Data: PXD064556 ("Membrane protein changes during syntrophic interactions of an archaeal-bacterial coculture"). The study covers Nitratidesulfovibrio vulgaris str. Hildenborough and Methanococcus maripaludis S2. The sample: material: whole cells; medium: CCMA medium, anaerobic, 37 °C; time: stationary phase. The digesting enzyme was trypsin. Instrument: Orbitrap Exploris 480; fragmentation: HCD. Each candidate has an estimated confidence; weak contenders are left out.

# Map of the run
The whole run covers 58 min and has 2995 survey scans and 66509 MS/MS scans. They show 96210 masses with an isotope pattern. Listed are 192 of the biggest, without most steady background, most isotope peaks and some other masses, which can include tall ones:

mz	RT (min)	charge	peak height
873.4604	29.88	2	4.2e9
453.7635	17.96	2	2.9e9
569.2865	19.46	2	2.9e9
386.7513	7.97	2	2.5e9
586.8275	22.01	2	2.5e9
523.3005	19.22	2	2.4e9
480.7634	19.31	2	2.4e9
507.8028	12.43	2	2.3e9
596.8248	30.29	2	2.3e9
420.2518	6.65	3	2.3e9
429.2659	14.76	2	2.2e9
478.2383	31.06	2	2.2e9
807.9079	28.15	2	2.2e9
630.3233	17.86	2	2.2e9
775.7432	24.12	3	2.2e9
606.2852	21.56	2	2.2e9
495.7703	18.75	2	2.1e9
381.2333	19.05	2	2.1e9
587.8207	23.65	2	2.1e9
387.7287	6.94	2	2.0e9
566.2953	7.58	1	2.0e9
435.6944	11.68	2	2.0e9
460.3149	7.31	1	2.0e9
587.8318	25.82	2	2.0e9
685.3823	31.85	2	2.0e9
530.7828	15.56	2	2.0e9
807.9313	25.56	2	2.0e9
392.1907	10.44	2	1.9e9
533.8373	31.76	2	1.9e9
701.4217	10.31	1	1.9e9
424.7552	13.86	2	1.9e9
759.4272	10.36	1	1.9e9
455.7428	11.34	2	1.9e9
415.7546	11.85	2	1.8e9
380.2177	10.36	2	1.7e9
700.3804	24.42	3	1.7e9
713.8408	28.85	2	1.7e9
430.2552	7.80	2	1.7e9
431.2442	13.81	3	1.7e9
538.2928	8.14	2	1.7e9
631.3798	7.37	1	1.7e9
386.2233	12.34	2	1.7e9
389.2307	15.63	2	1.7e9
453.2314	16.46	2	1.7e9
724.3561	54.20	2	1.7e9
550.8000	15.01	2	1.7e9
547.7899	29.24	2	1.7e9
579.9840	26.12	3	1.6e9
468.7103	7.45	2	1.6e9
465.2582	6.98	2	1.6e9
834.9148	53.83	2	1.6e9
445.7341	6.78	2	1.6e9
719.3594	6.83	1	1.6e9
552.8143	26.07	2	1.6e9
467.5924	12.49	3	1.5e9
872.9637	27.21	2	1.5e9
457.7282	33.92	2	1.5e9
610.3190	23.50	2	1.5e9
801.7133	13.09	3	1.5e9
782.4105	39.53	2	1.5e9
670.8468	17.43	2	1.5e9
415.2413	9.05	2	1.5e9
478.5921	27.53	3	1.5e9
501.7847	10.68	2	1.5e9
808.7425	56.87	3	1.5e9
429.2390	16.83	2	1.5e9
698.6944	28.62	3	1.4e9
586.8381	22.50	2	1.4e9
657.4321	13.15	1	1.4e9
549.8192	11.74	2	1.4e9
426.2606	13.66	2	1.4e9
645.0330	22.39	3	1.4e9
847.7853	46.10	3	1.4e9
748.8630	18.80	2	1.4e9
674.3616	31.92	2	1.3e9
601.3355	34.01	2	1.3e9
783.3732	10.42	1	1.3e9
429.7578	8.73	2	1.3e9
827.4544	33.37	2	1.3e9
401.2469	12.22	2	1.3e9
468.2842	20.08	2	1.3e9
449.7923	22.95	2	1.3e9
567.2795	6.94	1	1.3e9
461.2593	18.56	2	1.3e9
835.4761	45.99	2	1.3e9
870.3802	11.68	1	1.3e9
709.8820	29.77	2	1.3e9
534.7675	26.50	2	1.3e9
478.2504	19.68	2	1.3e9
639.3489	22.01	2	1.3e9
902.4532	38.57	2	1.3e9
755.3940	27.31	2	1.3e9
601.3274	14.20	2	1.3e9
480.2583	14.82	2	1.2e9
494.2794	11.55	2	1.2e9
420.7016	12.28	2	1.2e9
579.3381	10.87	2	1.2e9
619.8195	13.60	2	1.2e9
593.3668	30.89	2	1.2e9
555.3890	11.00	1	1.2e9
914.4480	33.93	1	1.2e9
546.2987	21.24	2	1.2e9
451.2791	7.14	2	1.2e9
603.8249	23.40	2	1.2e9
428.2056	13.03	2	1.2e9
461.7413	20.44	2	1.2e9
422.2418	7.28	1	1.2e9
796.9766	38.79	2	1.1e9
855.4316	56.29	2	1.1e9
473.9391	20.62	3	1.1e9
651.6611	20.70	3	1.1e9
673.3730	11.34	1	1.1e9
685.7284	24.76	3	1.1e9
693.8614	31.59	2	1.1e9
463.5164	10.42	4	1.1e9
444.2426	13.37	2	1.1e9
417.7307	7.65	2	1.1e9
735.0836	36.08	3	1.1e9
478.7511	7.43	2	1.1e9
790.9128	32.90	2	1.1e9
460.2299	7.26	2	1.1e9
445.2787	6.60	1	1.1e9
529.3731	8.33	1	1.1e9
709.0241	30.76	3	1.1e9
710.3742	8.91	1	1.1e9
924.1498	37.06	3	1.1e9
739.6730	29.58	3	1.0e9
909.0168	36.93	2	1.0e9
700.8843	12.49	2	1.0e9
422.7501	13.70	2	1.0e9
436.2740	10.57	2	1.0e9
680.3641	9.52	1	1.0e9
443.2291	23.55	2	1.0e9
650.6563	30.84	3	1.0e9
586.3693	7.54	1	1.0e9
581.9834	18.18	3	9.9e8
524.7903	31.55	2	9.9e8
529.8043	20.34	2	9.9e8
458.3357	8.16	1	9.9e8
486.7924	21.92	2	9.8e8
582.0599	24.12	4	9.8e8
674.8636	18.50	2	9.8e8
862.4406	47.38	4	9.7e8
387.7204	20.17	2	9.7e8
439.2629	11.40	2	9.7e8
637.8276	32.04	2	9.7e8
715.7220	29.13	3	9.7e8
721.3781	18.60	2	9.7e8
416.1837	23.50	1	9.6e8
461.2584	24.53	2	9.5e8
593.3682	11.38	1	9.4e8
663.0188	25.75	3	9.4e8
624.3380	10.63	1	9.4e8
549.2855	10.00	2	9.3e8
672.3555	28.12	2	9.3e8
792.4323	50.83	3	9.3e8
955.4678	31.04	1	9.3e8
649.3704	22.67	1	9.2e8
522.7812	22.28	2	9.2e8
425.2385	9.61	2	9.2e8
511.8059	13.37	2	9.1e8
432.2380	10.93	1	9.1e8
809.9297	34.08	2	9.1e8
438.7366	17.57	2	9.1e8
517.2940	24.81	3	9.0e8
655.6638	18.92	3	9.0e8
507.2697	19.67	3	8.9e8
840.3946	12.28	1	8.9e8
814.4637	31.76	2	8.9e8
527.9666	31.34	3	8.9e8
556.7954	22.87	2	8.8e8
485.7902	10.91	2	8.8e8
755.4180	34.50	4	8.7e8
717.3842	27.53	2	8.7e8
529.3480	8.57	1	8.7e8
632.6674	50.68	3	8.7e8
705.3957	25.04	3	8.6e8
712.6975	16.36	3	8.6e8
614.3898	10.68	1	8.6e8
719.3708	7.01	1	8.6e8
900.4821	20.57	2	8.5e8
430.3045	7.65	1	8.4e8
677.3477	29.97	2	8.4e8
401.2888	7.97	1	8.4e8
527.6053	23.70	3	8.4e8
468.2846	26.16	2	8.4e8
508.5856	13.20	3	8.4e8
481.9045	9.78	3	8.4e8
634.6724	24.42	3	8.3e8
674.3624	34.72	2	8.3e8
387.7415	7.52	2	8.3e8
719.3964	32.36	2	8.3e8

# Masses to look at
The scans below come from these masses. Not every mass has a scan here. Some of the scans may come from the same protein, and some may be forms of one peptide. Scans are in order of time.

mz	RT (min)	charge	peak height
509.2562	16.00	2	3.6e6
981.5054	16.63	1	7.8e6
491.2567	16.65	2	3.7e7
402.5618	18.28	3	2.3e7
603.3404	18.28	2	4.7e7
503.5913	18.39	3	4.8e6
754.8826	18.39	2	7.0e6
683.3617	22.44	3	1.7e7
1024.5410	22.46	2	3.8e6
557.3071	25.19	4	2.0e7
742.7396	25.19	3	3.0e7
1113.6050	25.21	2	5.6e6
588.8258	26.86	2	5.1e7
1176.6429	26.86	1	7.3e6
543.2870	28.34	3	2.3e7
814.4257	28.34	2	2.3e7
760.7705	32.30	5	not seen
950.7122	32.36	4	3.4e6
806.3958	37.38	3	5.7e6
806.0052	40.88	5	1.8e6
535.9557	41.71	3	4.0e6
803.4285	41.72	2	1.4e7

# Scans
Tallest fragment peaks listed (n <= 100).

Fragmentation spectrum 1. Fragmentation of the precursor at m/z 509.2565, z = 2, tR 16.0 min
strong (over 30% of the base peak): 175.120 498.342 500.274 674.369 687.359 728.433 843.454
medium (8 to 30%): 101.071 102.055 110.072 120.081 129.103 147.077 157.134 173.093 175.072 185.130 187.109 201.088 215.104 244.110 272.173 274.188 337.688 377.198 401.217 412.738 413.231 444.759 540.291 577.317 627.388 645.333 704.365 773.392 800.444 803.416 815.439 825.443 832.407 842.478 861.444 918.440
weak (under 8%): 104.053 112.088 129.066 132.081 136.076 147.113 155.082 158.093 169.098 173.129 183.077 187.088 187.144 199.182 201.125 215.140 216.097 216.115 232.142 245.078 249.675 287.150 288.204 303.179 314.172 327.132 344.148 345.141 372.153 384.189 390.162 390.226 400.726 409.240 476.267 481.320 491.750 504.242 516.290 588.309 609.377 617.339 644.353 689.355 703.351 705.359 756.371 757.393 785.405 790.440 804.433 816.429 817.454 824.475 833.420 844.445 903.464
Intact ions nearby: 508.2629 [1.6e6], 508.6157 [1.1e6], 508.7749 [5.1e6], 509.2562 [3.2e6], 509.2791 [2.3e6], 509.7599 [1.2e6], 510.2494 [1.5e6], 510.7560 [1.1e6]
Leading candidate: VDEPTVAMR (99%)
Source protein: Large ribosomal subunit assembly factor BipA (typA, Q729W6, Nitratidesulfovibrio vulgaris)
Identified fragments: 674.369 is y6 | 175.120 is y1 | 918.440 is y8 | 215.104 is b2 | 102.055 is immonium E | 803.416 is y7 | 577.317 is y5 | 337.688 is y6(2+) | 377.198 is y3 | 187.109 is a2 | 476.267 is y4 | 112.088 is immonium R-17 | 104.053 is immonium M | 344.148 is b3 | 158.093 is y1-17 | 785.405 is y7-18
Likely also present: SSNTEPLLR (2+, m/z 508.78): 175.072 is b2 | 288.204 is y2 | 390.162 is b4 | 498.342 is y4 | 627.388 is y5 | 728.433 is y6 | 842.478 is y7

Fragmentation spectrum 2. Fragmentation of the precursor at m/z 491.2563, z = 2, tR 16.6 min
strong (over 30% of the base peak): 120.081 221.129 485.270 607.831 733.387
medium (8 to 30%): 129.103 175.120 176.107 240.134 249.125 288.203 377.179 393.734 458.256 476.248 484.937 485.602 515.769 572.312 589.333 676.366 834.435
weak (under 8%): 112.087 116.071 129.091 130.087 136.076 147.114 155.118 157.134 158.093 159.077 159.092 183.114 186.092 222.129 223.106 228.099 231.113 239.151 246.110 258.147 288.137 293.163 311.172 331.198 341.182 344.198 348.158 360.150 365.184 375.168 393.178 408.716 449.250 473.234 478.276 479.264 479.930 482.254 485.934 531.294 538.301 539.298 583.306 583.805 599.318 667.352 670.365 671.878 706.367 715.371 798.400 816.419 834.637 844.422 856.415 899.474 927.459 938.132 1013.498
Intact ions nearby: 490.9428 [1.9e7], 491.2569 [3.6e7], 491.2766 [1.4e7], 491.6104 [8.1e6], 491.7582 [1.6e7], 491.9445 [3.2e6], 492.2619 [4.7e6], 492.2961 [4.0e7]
Leading candidate: FTGSIVSDR (99%)
Source protein: Large ribosomal subunit assembly factor BipA (typA, Q729W6, Nitratidesulfovibrio vulgaris)
Identified fragments: 733.387 is y7 | 120.081 is immonium F | 221.129 is a2 | 834.435 is y8 | 476.248 is y4 | 572.312 is y5-17 | 589.333 is y5 | 249.125 is b2 | 175.120 is y1 | 676.366 is y6 | 377.179 is y3 | 240.134 is internal GSI-18 | 715.371 is y7-18 | 288.137 is b3-18 | 816.419 is y8-18 | 231.113 is b2-18 | 375.168 is b4-18 | 482.254 is p-18(2+) | 246.110 is internal TGS | 393.178 is b4 | 365.184 is a4 | 408.716 is y8-18(2+) | 258.147 is internal GSI | 360.150 is y3-17 | 159.077 is internal TG | 158.093 is y1-17 | 228.099 is internal TGS-18 | 112.087 is immonium R-17

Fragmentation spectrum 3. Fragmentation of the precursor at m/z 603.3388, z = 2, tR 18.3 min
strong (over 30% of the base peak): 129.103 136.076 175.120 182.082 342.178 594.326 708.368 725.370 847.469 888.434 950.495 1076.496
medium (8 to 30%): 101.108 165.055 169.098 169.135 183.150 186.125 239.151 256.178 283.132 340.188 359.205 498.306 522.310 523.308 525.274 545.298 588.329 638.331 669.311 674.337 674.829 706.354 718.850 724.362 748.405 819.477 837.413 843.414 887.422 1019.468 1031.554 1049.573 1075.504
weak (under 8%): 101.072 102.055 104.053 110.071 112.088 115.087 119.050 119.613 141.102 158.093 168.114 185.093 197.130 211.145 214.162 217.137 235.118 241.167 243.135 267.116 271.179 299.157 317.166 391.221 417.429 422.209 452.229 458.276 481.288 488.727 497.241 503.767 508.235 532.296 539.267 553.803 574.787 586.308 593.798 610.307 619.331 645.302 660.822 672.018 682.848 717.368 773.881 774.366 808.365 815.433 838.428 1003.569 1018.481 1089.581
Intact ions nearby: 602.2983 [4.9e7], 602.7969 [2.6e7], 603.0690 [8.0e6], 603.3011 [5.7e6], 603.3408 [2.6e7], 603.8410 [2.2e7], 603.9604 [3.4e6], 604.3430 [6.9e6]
Leading candidate: VRLEYSVPSR (99%)
Source protein: Large ribosomal subunit assembly factor BipA (typA, Q729W6, Nitratidesulfovibrio vulgaris)
Identified fragments: 175.120 is y1 | 950.495 is y8 | 136.076 is immonium Y | 847.469 is b7 | 708.368 is y6 | 342.178 is y3-17 | 594.326 is p-18(2+) | 239.151 is b2-17 | 819.477 is a7 | 837.413 is y7 | 359.205 is y3 | 1031.554 is b9 | 498.306 is b4 | 748.405 is b6 | 256.178 is b2 | 1089.581 is y9-17 | 112.088 is immonium R-17 | 158.093 is y1-17 | 458.276 is y4 | 553.803 is y9(2+) | 102.055 is immonium E

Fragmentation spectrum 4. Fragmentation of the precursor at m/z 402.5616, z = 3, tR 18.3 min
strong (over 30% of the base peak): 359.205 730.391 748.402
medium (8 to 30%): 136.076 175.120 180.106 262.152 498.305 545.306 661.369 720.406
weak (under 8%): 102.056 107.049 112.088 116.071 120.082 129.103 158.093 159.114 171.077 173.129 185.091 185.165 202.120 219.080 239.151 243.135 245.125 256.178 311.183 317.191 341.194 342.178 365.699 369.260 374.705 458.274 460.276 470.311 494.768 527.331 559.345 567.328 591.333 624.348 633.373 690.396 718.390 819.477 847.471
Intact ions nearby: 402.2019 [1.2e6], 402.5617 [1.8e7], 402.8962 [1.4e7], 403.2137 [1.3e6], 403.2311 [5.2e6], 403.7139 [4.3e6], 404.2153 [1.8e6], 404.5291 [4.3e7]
Same neutral mass as scan 3, at another charge and at about the same time. The peaks in common include scan 3's b2, b4, b6, b7, y1, y3 and y4.
Leading candidate: VRLEYSVPSR (99%)
Source protein: Large ribosomal subunit assembly factor BipA (typA, Q729W6, Nitratidesulfovibrio vulgaris)
Identified fragments: 359.205 is y3 | 748.402 is b6 | 730.391 is b6-18 | 180.106 is y3(2+) | 136.076 is immonium Y | 498.305 is b4 | 175.120 is y1 | 661.369 is b5 | 720.406 is a6 | 262.152 is y2 | 545.306 is y5 | 458.274 is y4 | 342.178 is y3-17 | 819.477 is a7 | 341.194 is y3-18 | 633.373 is a5 | 847.471 is b7 | 239.151 is b2-17 | 470.311 is a4 | 374.705 is b6(2+) | 245.125 is y2-17 | 256.178 is b2 | 365.699 is b6-18(2+) | 158.093 is y1-17 | 369.260 is b3 | 185.091 is internal PS | 243.135 is internal LE | 102.056 is immonium E | 112.088 is immonium R-17

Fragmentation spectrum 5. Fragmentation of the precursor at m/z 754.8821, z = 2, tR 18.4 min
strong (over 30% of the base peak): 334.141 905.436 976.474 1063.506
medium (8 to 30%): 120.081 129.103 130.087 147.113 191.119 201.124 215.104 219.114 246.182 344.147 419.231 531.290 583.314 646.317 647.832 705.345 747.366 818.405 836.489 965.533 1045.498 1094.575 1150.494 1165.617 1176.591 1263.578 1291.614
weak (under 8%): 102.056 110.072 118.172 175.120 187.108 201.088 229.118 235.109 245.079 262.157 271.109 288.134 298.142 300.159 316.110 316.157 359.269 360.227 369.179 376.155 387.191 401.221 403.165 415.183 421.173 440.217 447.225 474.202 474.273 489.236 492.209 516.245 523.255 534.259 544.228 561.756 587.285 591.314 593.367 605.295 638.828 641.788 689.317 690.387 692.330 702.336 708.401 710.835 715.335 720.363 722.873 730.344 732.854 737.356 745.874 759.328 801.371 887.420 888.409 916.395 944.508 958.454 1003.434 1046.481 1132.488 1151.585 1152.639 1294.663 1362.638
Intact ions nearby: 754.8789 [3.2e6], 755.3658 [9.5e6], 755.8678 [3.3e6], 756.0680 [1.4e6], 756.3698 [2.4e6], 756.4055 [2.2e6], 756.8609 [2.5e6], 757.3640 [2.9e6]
Leading candidate: VDEAEEKDSFIVK (99%)
Source protein: Large ribosomal subunit assembly factor BipA (typA, Q729W6, Nitratidesulfovibrio vulgaris)
Identified fragments: 120.081 is immonium F | 147.113 is y1 | 246.182 is y2 | 705.345 is y12(2+) | 647.832 is y11(2+) | 129.103 is y1-18 | 215.104 is b2 | 965.533 is y8 | 1094.575 is y9 | 1150.494 is b10 | 1263.578 is b11 | 130.087 is y1-17 | 836.489 is y7 | 344.147 is b3 | 583.314 is y10(2+) | 1165.617 is y10 | 638.828 is y11-18(2+) | 745.874 is p-18(2+) | 708.401 is y6 | 593.367 is y5 | 1132.488 is b10-18 | 1362.638 is b12 | 916.395 is b8 | 415.183 is b4 | 187.108 is a2 | 1003.434 is b9 | 387.191 is a4 | 690.387 is y6-18 | 1294.663 is y11 | 102.056 is immonium E | 801.371 is b7 | 544.228 is b5 | 359.269 is y3 | 474.273 is y8-18(2+)
Likely also present: FADISASATDGNNVK (2+, m/z 755.37): 219.114 is b2 | 334.141 is b3 | 360.227 is y3 | 447.225 is b4 | 531.290 is y5 | 534.259 is b5 | 605.295 is b6 | 646.317 is y6 | 692.330 is b7 | 747.366 is y7 | 818.405 is y8 | 905.436 is y9 | 976.474 is y10 | 1063.506 is y11 | 1176.591 is y12 | 1291.614 is y13

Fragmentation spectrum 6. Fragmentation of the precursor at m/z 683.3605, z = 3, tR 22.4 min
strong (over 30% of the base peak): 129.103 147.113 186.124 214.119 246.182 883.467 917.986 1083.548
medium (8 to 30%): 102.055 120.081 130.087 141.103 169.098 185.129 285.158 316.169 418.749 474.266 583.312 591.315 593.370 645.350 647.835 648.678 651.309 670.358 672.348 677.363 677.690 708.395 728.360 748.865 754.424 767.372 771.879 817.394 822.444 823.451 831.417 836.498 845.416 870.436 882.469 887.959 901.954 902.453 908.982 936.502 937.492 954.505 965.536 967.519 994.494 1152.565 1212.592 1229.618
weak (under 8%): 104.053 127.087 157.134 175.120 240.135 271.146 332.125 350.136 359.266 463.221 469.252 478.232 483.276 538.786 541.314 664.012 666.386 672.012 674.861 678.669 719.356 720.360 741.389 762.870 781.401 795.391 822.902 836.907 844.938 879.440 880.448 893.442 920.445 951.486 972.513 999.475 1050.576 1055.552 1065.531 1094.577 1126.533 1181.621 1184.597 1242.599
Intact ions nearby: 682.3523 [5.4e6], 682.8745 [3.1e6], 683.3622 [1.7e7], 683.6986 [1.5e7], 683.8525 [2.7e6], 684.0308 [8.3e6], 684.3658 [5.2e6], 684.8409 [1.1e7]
Relative to scan 5, the neutral mass is about 539.31 Da heavier. The peaks in common include scan 5's y3, y5, y6, y7, y8, y9, y10(2+) and y11(2+). Shifted by that mass: scan 5's b2 to 754.424 (b7 here), b3 to 883.467 (b8 here), b4 to 954.505 (b9 here), b5 to 1083.548 (b10 here).
Leading candidate: NVAVRVDEAEEKDSFIVK (99%)
Source protein: Large ribosomal subunit assembly factor BipA (typA, Q729W6, Nitratidesulfovibrio vulgaris)
Identified fragments: 917.986 is y16(2+) | 186.124 is a2 | 129.103 is y1-18 | 147.113 is y1 | 246.182 is y2 | 1083.548 is b10 | 214.119 is b2 | 883.467 is b8 | 708.395 is y6 | 130.087 is y1-17 | 1212.592 is b11 | 754.424 is b7 | 954.505 is b9 | 677.690 is p-17(3+) | 845.416 is b15(2+) | 836.498 is y7 | 728.360 is b13(2+) | 102.055 is immonium E | 965.536 is y8 | 593.370 is y5 | 474.266 is y8-18(2+) | 583.312 is y10(2+) | 882.469 is y15(2+) | 902.453 is b16(2+) M+1 | 285.158 is b3 | 908.982 is y16-18(2+) | 120.081 is immonium F | 418.749 is y7(2+) | 936.502 is b9-18 | 901.954 is b16(2+) | 771.879 is b14(2+) | 967.519 is y17(2+) | 645.350 is y17(3+) | 647.835 is y11(2+) | 677.363 is p-18(3+) | 1094.577 is y9 | 483.276 is y8(2+) | 463.221 is internal DSFI | 350.136 is internal DSF | 538.786 is y9-18(2+) | 1055.552 is a10 | 478.232 is internal KDSF | 359.266 is y3 | 951.486 is b17(2+) | 893.442 is b16-17(2+) | 719.356 is b13-18(2+) | 1065.531 is b10-18 | 1184.597 is a11 | 762.870 is b14-18(2+) | 332.125 is internal DSF-18

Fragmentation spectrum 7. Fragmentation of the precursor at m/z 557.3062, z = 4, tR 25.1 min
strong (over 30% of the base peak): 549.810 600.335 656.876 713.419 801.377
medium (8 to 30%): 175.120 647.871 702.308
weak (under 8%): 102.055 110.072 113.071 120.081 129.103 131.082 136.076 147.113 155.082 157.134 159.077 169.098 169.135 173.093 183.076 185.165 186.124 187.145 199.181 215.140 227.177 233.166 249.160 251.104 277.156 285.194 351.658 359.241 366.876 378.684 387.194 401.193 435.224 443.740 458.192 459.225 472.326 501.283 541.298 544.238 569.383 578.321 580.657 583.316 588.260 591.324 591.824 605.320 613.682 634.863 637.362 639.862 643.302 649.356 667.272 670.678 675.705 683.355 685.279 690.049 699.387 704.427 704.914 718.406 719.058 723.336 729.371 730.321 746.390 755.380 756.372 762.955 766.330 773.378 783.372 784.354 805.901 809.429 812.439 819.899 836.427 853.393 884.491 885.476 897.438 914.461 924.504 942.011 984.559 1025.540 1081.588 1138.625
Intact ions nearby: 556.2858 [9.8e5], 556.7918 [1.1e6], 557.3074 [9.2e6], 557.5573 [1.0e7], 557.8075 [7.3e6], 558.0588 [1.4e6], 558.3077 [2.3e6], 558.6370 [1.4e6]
Leading candidate: ASGKDENVILTPVRPMTLER (99%)
Source protein: Large ribosomal subunit assembly factor BipA (typA, Q729W6, Nitratidesulfovibrio vulgaris)
Identified fragments: 656.876 is y11(2+) | 549.810 is y9(2+) | 600.335 is y10(2+) | 713.419 is y12(2+) | 801.377 is b8 | 702.308 is b7 | 175.120 is y1 | 647.871 is y11-18(2+) | 366.876 is y9(3+) | 541.298 is y9-17(2+) | 746.390 is y6 | 914.461 is b9 | 784.354 is b8-17 | 187.145 is internal LT-28 | 401.193 is b8(2+) | 591.824 is y10-17(2+) | 351.658 is b7(2+) | 1081.588 is y9-17 | 685.279 is b7-17 | 215.140 is internal LT | 199.181 is internal IL-28 | 588.260 is b6 | 783.372 is b8-18 | 159.077 is b2 | 762.955 is y13(2+) | 942.011 is y16(2+) | 501.283 is y8(2+) | 102.055 is immonium E | 773.378 is a8 | 186.124 is internal GK | 227.177 is internal IL | 131.082 is a2 | 719.058 is y19(3+) | 459.225 is b5 | 897.438 is b9-17 | 884.491 is y15(2+) | 458.192 is internal DENV | 591.324 is y10-18(2+) | 729.371 is y6-17 | 690.049 is y18(3+)

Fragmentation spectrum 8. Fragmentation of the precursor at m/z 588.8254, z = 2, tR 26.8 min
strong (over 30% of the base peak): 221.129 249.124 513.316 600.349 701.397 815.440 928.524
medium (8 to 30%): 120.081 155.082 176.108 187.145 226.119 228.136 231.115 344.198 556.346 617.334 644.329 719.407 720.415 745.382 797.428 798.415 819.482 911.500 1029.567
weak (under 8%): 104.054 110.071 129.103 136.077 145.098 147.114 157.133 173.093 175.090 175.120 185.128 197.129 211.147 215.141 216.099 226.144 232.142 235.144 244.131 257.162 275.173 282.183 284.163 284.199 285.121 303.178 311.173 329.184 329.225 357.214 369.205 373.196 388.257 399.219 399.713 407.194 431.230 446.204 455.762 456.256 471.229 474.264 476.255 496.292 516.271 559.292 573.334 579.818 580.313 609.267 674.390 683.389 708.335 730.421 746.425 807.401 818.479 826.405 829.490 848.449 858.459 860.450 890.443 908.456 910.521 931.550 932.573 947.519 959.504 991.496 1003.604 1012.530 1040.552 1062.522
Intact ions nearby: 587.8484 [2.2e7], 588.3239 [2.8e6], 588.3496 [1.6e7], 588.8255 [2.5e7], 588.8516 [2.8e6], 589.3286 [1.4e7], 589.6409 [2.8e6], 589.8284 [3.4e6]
Leading candidate: FTINTSPLAGR (99%)
Source protein: Large ribosomal subunit assembly factor BipA (typA, Q729W6, Nitratidesulfovibrio vulgaris)
Identified fragments: 815.440 is y8 | 513.316 is y5 | 701.397 is y7 | 928.524 is y9 | 600.349 is y6 | 249.124 is b2 | 221.129 is a2 | 120.081 is immonium F | 231.115 is b2-18 | 798.415 is y8-17 | 344.198 is b3-18 | 187.145 is internal TI-28 | 797.428 is y8-18 | 911.500 is y9-17 | 228.136 is internal IN | 1029.567 is y10 | 185.128 is internal LA | 399.219 is y8-18(2+) | 157.133 is internal LA-28 | 456.256 is y9-17(2+) | 329.184 is internal TIN | 455.762 is y9-18(2+) | 216.099 is internal NT | 175.120 is y1 | 232.142 is y2 | 399.713 is y8-17(2+) | 215.141 is internal TI | 303.178 is y3 | 580.313 is p-17(2+) | 496.292 is y5-17 | 683.389 is y7-18 | 559.292 is b5-18 | 282.183 is internal PLA | 476.255 is b4 | 579.818 is p-18(2+) | 910.521 is y9-18 | 211.147 is internal PL | 197.129 is internal TI-18 | 311.173 is internal TIN-18 | 257.162 is y5(2+)
Likely also present: ATALVYPALAGK (2+, m/z 587.85): 147.114 is y1 | 173.093 is b2 | 244.131 is b3 | 275.173 is y3 | 357.214 is b4 | 388.257 is y4 | 556.346 is y6 | 719.407 is y7 | 818.479 is y8

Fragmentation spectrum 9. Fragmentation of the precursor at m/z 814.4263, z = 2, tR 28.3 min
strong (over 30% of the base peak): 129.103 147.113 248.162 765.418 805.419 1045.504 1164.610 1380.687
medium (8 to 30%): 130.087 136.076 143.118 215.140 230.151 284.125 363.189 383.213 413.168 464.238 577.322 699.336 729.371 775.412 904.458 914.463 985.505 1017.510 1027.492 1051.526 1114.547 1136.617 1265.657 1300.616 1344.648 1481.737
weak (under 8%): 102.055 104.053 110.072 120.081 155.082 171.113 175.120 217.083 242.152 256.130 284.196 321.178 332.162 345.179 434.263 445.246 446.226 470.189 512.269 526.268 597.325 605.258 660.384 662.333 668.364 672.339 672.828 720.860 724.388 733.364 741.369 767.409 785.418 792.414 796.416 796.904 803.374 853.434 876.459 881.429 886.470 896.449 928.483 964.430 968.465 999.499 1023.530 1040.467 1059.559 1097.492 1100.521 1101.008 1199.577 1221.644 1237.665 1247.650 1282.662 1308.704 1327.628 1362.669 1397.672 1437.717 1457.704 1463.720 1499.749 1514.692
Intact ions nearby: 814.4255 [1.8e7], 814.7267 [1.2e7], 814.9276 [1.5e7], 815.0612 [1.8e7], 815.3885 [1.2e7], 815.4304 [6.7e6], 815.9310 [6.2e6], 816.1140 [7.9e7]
Leading candidate: GLIGYRDEFLTDTK (99%)
Source protein: Large ribosomal subunit assembly factor BipA (typA, Q729W6, Nitratidesulfovibrio vulgaris)
Identified fragments: 1380.687 is b12 | 248.162 is y2 | 805.419 is p-18(2+) | 1164.610 is b10 | 129.103 is y1-18 | 147.113 is y1 | 1051.526 is b9 | 464.238 is y4 | 363.189 is y3 | 1265.657 is b11 | 904.458 is b8 | 130.087 is y1-17 | 1136.617 is a10 | 230.151 is y2-18 | 136.076 is immonium Y | 1481.737 is b13 | 775.412 is b7 | 215.140 is internal LT | 1344.648 is y11 | 143.118 is a2 | 729.371 is y12(2+) | 577.322 is y5 | 171.113 is b2 | 724.388 is y6 | 1327.628 is y11-17 | 217.083 is internal TD | 120.081 is immonium F | 1237.665 is a11 | 853.434 is y7 | 1247.650 is b11-18 | 102.055 is immonium E | 672.828 is y11(2+) | 660.384 is b6 | 446.226 is y4-18 | 720.860 is y12-17(2+) | 1463.720 is b13-18 | 526.268 is b9(2+) | 1023.530 is a9 | 968.465 is y8 | 876.459 is a8 | 345.179 is y3-18 | 1362.669 is b12-18 | 741.369 is b13(2+) | 284.196 is b3
Likely also present: EISGRLEEMPGEEGYPAYLSSK (3+, m/z 814.73): 321.178 is y3 | 434.263 is y4 | 597.325 is y5 | 668.364 is y6 | 765.418 is y7 | 785.418 is b7 | 914.463 is b8 | 928.483 is y8 | 985.505 is y9 | 1045.504 is b9 | 1114.547 is y10 | 1199.577 is b11 | 1300.616 is y12 | 1397.672 is y13 | 1514.692 is b14

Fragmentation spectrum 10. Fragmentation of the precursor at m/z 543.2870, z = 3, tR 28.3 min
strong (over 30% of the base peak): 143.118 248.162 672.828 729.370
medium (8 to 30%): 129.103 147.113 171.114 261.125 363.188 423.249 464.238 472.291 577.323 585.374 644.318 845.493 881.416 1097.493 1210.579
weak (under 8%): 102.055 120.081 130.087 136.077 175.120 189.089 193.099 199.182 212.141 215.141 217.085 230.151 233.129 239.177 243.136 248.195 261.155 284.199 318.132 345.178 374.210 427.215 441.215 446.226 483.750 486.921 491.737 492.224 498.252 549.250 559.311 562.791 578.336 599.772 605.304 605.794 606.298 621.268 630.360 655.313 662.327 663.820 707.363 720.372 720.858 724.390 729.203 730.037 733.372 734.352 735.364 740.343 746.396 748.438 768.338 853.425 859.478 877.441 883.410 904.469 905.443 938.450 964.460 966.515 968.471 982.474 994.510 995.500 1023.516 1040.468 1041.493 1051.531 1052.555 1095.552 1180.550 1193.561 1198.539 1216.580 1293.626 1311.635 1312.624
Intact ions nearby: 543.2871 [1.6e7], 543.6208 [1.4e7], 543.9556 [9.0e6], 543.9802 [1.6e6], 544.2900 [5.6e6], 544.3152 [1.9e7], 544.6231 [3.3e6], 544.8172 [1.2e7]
Same neutral mass as scan 9, in a different charge state and at about the same time. The peaks in common include scan 9's y3, y4, y5, y6, y7, y8, y11(2+) and y12(2+).
Leading candidate: GLIGYRDEFLTDTK (99%)
Source protein: Large ribosomal subunit assembly factor BipA (typA, Q729W6, Nitratidesulfovibrio vulgaris)
Identified fragments: 672.828 is y11(2+) | 143.118 is a2 | 729.370 is y12(2+) | 248.162 is y2 | 171.114 is b2 | 464.238 is y4 | 129.103 is y1-18 | 147.113 is y1 | 363.188 is y3 | 577.323 is y5 | 644.318 is y10(2+) | 230.151 is y2-18 | 120.081 is immonium F | 215.141 is internal LT | 663.820 is y11-18(2+) | 720.372 is y12-18(2+) | 130.087 is y1-17 | 427.215 is y7(2+) | 720.858 is y12-17(2+) | 853.425 is y7 | 724.390 is y6 | 136.077 is immonium Y | 1051.531 is b9 | 492.224 is internal GYRD | 284.199 is b3 | 968.471 is y8 | 446.226 is y4-18 | 217.085 is internal TD | 904.469 is b8 | 562.791 is y9(2+) | 707.363 is y6-17 | 102.055 is immonium E | 345.178 is y3-18 | 318.132 is internal TDT | 559.311 is y5-18 | 189.089 is internal TD-28

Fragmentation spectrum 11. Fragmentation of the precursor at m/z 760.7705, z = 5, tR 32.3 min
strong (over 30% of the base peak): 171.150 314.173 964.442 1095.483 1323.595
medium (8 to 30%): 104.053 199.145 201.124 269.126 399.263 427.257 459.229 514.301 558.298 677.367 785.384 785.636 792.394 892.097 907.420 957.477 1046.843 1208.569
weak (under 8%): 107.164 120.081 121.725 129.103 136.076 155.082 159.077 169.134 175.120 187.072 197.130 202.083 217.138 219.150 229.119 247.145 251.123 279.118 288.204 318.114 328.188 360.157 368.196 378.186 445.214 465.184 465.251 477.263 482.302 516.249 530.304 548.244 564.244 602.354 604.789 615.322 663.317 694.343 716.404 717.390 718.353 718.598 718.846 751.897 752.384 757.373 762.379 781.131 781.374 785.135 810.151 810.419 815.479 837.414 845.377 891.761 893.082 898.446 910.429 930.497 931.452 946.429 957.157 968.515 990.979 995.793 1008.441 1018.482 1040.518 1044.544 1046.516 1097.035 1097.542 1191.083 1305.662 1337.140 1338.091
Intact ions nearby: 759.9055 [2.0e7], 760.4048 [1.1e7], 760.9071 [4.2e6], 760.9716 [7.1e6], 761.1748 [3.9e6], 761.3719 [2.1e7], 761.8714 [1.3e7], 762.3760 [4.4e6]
Leading candidate: GEMFVVPGNPVYEGMIVGEHNRDNDIDVNPTKEK (90%)
Source protein: Large ribosomal subunit assembly factor BipA (typA, Q729W6, Nitratidesulfovibrio vulgaris)
Identified fragments: 892.097 is y23(3+) M+1 | 1046.843 is y28(3+) M+1 | 104.053 is immonium M | 990.979 is y17(2+) | 129.103 is y1-18 | 1040.518 is y18(2+) | 891.761 is y23(3+) | 318.114 is b3 | 187.072 is b2 | 564.244 is b5 | 1046.516 is y28(3+) | 663.317 is b6 | 159.077 is a2 | 602.354 is y5 | 1191.083 is y21(2+) | 136.076 is immonium Y | 694.343 is y12(2+) | 465.184 is b4 | 120.081 is immonium F | 931.452 is b9 | 1337.140 is y23(2+) | 837.414 is y22(3+) | 930.497 is y8 | 757.373 is p-17(5+) | 716.404 is y6 | 995.793 is b27(3+) | 815.479 is y7
Likely also present: VVDIMGDDYPELR (2+, m/z 761.37): 175.120 is y1 | 199.145 is b2 | 288.204 is y2 | 314.173 is b3 | 427.257 is b4 | 514.301 is y4 | 558.298 is b5 | 615.322 is b6 | 677.367 is y5 | 792.394 is y6 | 845.377 is b8 | 907.420 is y7 | 964.442 is y8 | 1008.441 is b9 | 1095.483 is y9 | 1208.569 is y10 | 1323.595 is y11

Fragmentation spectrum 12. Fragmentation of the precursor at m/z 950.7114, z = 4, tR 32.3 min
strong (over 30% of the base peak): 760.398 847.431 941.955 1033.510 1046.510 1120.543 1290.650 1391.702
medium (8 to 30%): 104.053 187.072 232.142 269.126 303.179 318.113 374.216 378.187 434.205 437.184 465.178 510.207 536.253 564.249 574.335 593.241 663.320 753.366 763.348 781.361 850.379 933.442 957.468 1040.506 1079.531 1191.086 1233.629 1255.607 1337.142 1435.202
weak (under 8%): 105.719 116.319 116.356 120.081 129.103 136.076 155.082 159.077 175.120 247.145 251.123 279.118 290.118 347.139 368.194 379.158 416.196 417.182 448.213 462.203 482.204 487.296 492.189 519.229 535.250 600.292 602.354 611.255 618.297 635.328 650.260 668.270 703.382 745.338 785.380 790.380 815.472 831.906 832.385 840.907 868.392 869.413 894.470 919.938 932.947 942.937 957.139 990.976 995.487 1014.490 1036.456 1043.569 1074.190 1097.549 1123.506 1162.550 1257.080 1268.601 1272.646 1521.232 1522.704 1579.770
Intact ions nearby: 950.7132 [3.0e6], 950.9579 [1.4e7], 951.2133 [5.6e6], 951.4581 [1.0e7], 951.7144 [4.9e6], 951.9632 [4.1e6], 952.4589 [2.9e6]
Same neutral mass as scan 11, in a different charge state and at about the same time. Shared peaks include that scan's b6, y5, y7, y17(2+), y18(2+), y21(2+), y23(2+) and y28(3+).
Leading candidate: GEMFVVPGNPVYEGMIVGEHNRDNDIDVNPTKEK (90%)
Source protein: Large ribosomal subunit assembly factor BipA (typA, Q729W6, Nitratidesulfovibrio vulgaris)
Identified fragments: 1046.510 is y28(3+) | 1079.531 is y29(3+) | 564.249 is b5 | 318.113 is b3 | 269.126 is internal PGN | 1435.202 is y25(2+) | 465.178 is b4 | 1337.142 is y23(2+) | 957.468 is y25(3+) M+1 | 1191.086 is y21(2+) | 1255.607 is y22(2+) | 104.053 is immonium M | 536.253 is a5 | 663.320 is b6 | 378.187 is internal MFV | 1040.506 is y18(2+) | 437.184 is a4 | 187.072 is b2 | 990.976 is y17(2+) | 957.139 is y25(3+) | 635.328 is a6 | 815.472 is y7 | 602.354 is y5 | 120.081 is immonium F | 129.103 is y1-18 | 136.076 is immonium Y | 368.194 is internal VPGN | 487.296 is y4-18 | 1043.569 is y9 | 159.077 is a2 | 290.118 is a3 | 1272.646 is y11

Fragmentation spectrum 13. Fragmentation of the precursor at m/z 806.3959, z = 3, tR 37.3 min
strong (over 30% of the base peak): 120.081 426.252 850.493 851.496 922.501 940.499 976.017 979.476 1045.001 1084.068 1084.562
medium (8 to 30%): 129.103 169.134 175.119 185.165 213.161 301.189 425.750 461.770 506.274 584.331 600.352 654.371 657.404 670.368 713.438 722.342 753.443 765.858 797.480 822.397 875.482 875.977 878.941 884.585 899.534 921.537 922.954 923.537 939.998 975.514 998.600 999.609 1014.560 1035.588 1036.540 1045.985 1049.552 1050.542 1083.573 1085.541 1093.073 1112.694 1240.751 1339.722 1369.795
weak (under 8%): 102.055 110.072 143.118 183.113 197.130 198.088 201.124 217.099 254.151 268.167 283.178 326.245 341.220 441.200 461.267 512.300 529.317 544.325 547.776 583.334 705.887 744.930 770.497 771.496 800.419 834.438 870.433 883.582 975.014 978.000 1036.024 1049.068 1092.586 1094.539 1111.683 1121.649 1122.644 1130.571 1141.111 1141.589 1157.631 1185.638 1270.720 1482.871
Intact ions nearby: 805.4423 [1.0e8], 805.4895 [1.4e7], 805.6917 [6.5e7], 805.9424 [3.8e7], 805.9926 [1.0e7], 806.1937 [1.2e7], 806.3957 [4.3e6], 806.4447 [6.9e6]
Leading candidate: GTGIMNSLLSGYEPYRGDFPSR (99%)
Source protein: Large ribosomal subunit assembly factor BipA (typA, Q729W6, Nitratidesulfovibrio vulgaris)
Identified fragments: 120.081 is immonium F | 1045.001 is y18(2+) | 979.476 is y17(2+) | 765.858 is y13(2+) | 822.397 is y14(2+) | 506.274 is y4 | 878.941 is y15(2+) | 175.119 is y1 | 722.342 is y12(2+) | 1094.539 is y9 | 198.088 is b3-18 | 834.438 is y7 | 547.776 is y9(2+) | 870.433 is b16(2+) | 102.055 is immonium E
Likely also present: VLIVSHLGRPVEGEFDEAFSLAPVAAHLSR (4+, m/z 804.94): 213.161 is b2 | 326.245 is b3 | 512.300 is y4 | 583.334 is y5 | 654.371 is y6 | 753.443 is y7 | 850.493 is y8 | 921.537 is y9 | 1121.649 is y11

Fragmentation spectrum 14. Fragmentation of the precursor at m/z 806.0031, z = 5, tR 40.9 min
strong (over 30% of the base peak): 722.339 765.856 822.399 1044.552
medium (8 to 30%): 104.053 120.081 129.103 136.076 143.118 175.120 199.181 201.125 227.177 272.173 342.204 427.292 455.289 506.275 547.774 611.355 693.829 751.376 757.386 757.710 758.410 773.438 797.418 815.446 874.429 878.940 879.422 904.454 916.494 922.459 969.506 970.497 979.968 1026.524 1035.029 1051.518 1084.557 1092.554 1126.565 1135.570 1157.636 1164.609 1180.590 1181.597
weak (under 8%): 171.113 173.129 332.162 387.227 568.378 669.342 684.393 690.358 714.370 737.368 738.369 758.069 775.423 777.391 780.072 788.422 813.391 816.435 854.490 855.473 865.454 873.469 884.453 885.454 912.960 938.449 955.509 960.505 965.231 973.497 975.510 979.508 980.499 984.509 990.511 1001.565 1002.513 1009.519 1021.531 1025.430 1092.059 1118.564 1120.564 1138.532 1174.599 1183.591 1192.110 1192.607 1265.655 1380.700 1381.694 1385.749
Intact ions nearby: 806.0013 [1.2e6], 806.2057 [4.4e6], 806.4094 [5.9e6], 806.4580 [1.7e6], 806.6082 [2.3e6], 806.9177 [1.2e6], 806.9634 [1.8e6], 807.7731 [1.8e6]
Compared with scan 13, this peptide measures about 1608.81 Da heavier. The peaks in common include that scan's y1, y4, y9(2+), y12(2+), y13(2+), y14(2+) and y15(2+).
Leading candidate: GLIGYRDEFLTDTKGTGIMNSLLSGYEPYRGDFPSR (98%)
Source protein: Large ribosomal subunit assembly factor BipA (typA, Q729W6, Nitratidesulfovibrio vulgaris)
Identified fragments: 765.856 is y13(2+) | 822.399 is y14(2+) | 722.339 is y12(2+) | 1035.029 is b19(2+) | 506.275 is y4 | 120.081 is immonium F | 757.386 is b21(3+) | 1126.565 is b21-18(2+) | 969.506 is b18(2+) | 878.940 is y15(2+) | 1164.609 is b10 | 922.459 is y16(2+) | 1135.570 is b21(2+) | 227.177 is internal LI | 1092.554 is y19-18(2+) | 199.181 is internal LI-28 | 547.774 is y9(2+) | 104.053 is immonium M | 1051.518 is b9 | 143.118 is a2 | 136.076 is immonium Y | 175.120 is y1 | 904.454 is b8 | 1026.524 is b19-17(2+) | 693.829 is y11(2+) | 201.125 is internal SL | 1180.590 is y21(2+) | 1192.607 is b22(2+) M+1 | 775.423 is b7 | 332.162 is internal FPS | 173.129 is internal SL-28 | 1183.591 is b22-17(2+) | 912.960 is b17(2+) | 1265.655 is b11 | 813.391 is y14-18(2+) | 960.505 is b18-18(2+) | 1381.694 is b12 M+1 | 1092.059 is b20(2+) | 1380.700 is b12 | 690.358 is b19(3+) | 171.113 is b2 | 884.453 is b16(2+) | 1192.110 is b22(2+)

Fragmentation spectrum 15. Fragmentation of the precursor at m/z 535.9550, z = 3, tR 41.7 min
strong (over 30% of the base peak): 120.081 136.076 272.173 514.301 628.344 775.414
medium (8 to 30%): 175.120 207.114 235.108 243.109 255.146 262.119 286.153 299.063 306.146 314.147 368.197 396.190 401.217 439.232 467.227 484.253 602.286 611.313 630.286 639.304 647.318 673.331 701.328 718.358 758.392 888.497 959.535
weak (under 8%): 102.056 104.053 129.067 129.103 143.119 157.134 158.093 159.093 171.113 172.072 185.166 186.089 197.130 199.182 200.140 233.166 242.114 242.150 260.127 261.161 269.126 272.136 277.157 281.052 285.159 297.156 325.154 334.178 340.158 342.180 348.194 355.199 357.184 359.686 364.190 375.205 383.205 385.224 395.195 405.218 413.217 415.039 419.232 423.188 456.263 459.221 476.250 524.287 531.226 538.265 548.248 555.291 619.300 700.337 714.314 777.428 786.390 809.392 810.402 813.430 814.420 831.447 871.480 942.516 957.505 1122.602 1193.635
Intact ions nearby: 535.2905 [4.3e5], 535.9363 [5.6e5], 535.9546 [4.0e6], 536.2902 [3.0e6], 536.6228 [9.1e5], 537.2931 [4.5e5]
Leading candidate: AGNAVAYALFNLEPR (99%)
Source protein: Large ribosomal subunit assembly factor BipA (typA, Q729W6, Nitratidesulfovibrio vulgaris)
Identified fragments: 628.344 is y5 | 120.081 is immonium F | 775.414 is y6 | 272.173 is y2 | 514.301 is y4 | 136.076 is immonium Y | 401.217 is y3 | 888.497 is y7 | 314.147 is b4 | 243.109 is b3 | 959.535 is y8 | 235.108 is internal AY | 701.328 is b8-17 | 758.392 is y6-17 | 718.358 is b8 | 630.286 is b7-17 | 611.313 is y5-17 | 255.146 is y2-17 | 467.227 is b6-17 | 175.120 is y1 | 262.119 is internal FN | 207.114 is internal AY-28 | 306.146 is internal AYA | 484.253 is b6 | 647.318 is b7 | 396.190 is b5-17 | 286.153 is a4 | 233.166 is internal LF-28 | 413.217 is b5 | 814.420 is b9-17 | 171.113 is internal AV | 871.480 is y7-17 | 831.447 is b9 | 383.205 is y3-18 | 143.119 is internal AV-28 | 285.159 is internal NAV | 1193.635 is y10 | 102.056 is immonium E | 1122.602 is y9 | 942.516 is y8-17 | 419.232 is internal AYAL | 129.067 is b2 | 385.224 is a5 | 813.430 is b9-18 | 334.178 is internal VAY | 158.093 is y1-17 | 186.089 is internal NA | 348.194 is internal YAL | 375.205 is internal LFN | 242.150 is internal AVA | 261.161 is internal LF | 342.180 is internal GNAV | 172.072 is internal GN | 405.218 is internal AVAY

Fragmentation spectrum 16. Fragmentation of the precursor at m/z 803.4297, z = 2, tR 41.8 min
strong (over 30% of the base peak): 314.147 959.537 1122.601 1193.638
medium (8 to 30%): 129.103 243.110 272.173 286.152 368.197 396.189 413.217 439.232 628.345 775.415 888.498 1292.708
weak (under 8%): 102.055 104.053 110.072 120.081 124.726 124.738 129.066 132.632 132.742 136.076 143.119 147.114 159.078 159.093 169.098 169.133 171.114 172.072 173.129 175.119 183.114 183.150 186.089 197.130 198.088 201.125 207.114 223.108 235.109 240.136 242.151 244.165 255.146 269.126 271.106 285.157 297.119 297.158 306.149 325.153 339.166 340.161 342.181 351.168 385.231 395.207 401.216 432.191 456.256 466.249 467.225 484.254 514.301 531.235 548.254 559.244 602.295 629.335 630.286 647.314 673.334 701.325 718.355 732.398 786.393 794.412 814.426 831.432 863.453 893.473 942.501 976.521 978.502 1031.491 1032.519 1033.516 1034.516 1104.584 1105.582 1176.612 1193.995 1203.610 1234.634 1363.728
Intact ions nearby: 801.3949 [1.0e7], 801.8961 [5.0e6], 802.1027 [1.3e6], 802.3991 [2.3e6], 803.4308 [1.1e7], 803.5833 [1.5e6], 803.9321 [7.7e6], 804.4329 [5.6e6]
The same neutral mass as scan 15, in a different charge state and at about the same time. Recurring here: scan 15's y3, y4, y5, y6, y7, y8, y9 and y10.
Leading candidate: AGNAVAYALFNLEPR (99%)
Source protein: Large ribosomal subunit assembly factor BipA (typA, Q729W6, Nitratidesulfovibrio vulgaris)
Identified fragments: 1193.638 is y10 | 1122.601 is y9 | 959.537 is y8 | 314.147 is b4 | 272.173 is y2 | 888.498 is y7 | 1292.708 is y11 | 243.110 is b3 | 775.415 is y6 | 286.152 is a4 | 396.189 is b5-17 | 628.345 is y5 | 413.217 is b5 | 467.225 is b6-17 | 136.076 is immonium Y | 120.081 is immonium F | 401.216 is y3 | 484.254 is b6 | 175.119 is y1 | 630.286 is b7-17 | 718.355 is b8 | 701.325 is b8-17 | 186.089 is internal NA | 647.314 is b7 | 255.146 is y2-17 | 514.301 is y4 | 171.114 is internal AV | 129.066 is b2 | 235.109 is internal AY | 1176.612 is y10-17 | 456.256 is a6 | 285.157 is internal NAV | 242.151 is internal AVA | 143.119 is internal AV-28 | 342.181 is internal GNAV | 831.432 is b9 | 942.501 is y8-17 | 297.119 is b4-17 | 102.055 is immonium E | 172.072 is internal GN | 207.114 is internal AY-28 | 306.149 is internal AYA | 978.502 is b10 | 1105.582 is y9-17 | 1104.584 is y9-18 | 395.207 is b5-18

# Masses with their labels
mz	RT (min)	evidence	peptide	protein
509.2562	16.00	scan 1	VDEPTVAMR	typA
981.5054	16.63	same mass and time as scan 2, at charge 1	FTGSIVSDR	typA
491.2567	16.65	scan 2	FTGSIVSDR	typA
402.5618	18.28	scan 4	VRLEYSVPSR	typA
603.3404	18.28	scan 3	VRLEYSVPSR	typA
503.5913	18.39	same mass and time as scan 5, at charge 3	VDEAEEKDSFIVK	typA
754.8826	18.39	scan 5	VDEAEEKDSFIVK	typA
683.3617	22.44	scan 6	NVAVRVDEAEEKDSFIVK	typA
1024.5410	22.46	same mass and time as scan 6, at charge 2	NVAVRVDEAEEKDSFIVK	typA
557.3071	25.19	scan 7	ASGKDENVILTPVRPMTLER	typA
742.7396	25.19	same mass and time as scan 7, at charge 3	ASGKDENVILTPVRPMTLER	typA
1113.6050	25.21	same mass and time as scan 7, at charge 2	ASGKDENVILTPVRPMTLER	typA
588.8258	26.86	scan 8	FTINTSPLAGR	typA
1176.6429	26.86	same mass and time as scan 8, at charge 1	FTINTSPLAGR	typA
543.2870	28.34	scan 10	GLIGYRDEFLTDTK	typA
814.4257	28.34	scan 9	GLIGYRDEFLTDTK	typA
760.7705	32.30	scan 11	GEMFVVPGNPVYEGMIVGEHNRDNDIDVNPTKEK	typA
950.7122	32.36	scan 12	GEMFVVPGNPVYEGMIVGEHNRDNDIDVNPTKEK	typA
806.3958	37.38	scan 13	GTGIMNSLLSGYEPYRGDFPSR	typA
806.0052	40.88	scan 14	GLIGYRDEFLTDTKGTGIMNSLLSGYEPYRGDFPSR	typA
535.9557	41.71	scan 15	AGNAVAYALFNLEPR	typA
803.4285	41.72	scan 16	AGNAVAYALFNLEPR	typA

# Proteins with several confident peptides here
- Scans 1, 2, 3, 4, 5, 6, 7, 8, 9, 10, 11, 12, 13, 14, 15 and 16: 12 peptides of Large ribosomal subunit assembly factor BipA (typA, Q729W6, Nitratidesulfovibrio vulgaris). These scans cover residues 307-326, 347-364, 442-545 and 552-571 of its 613 residues.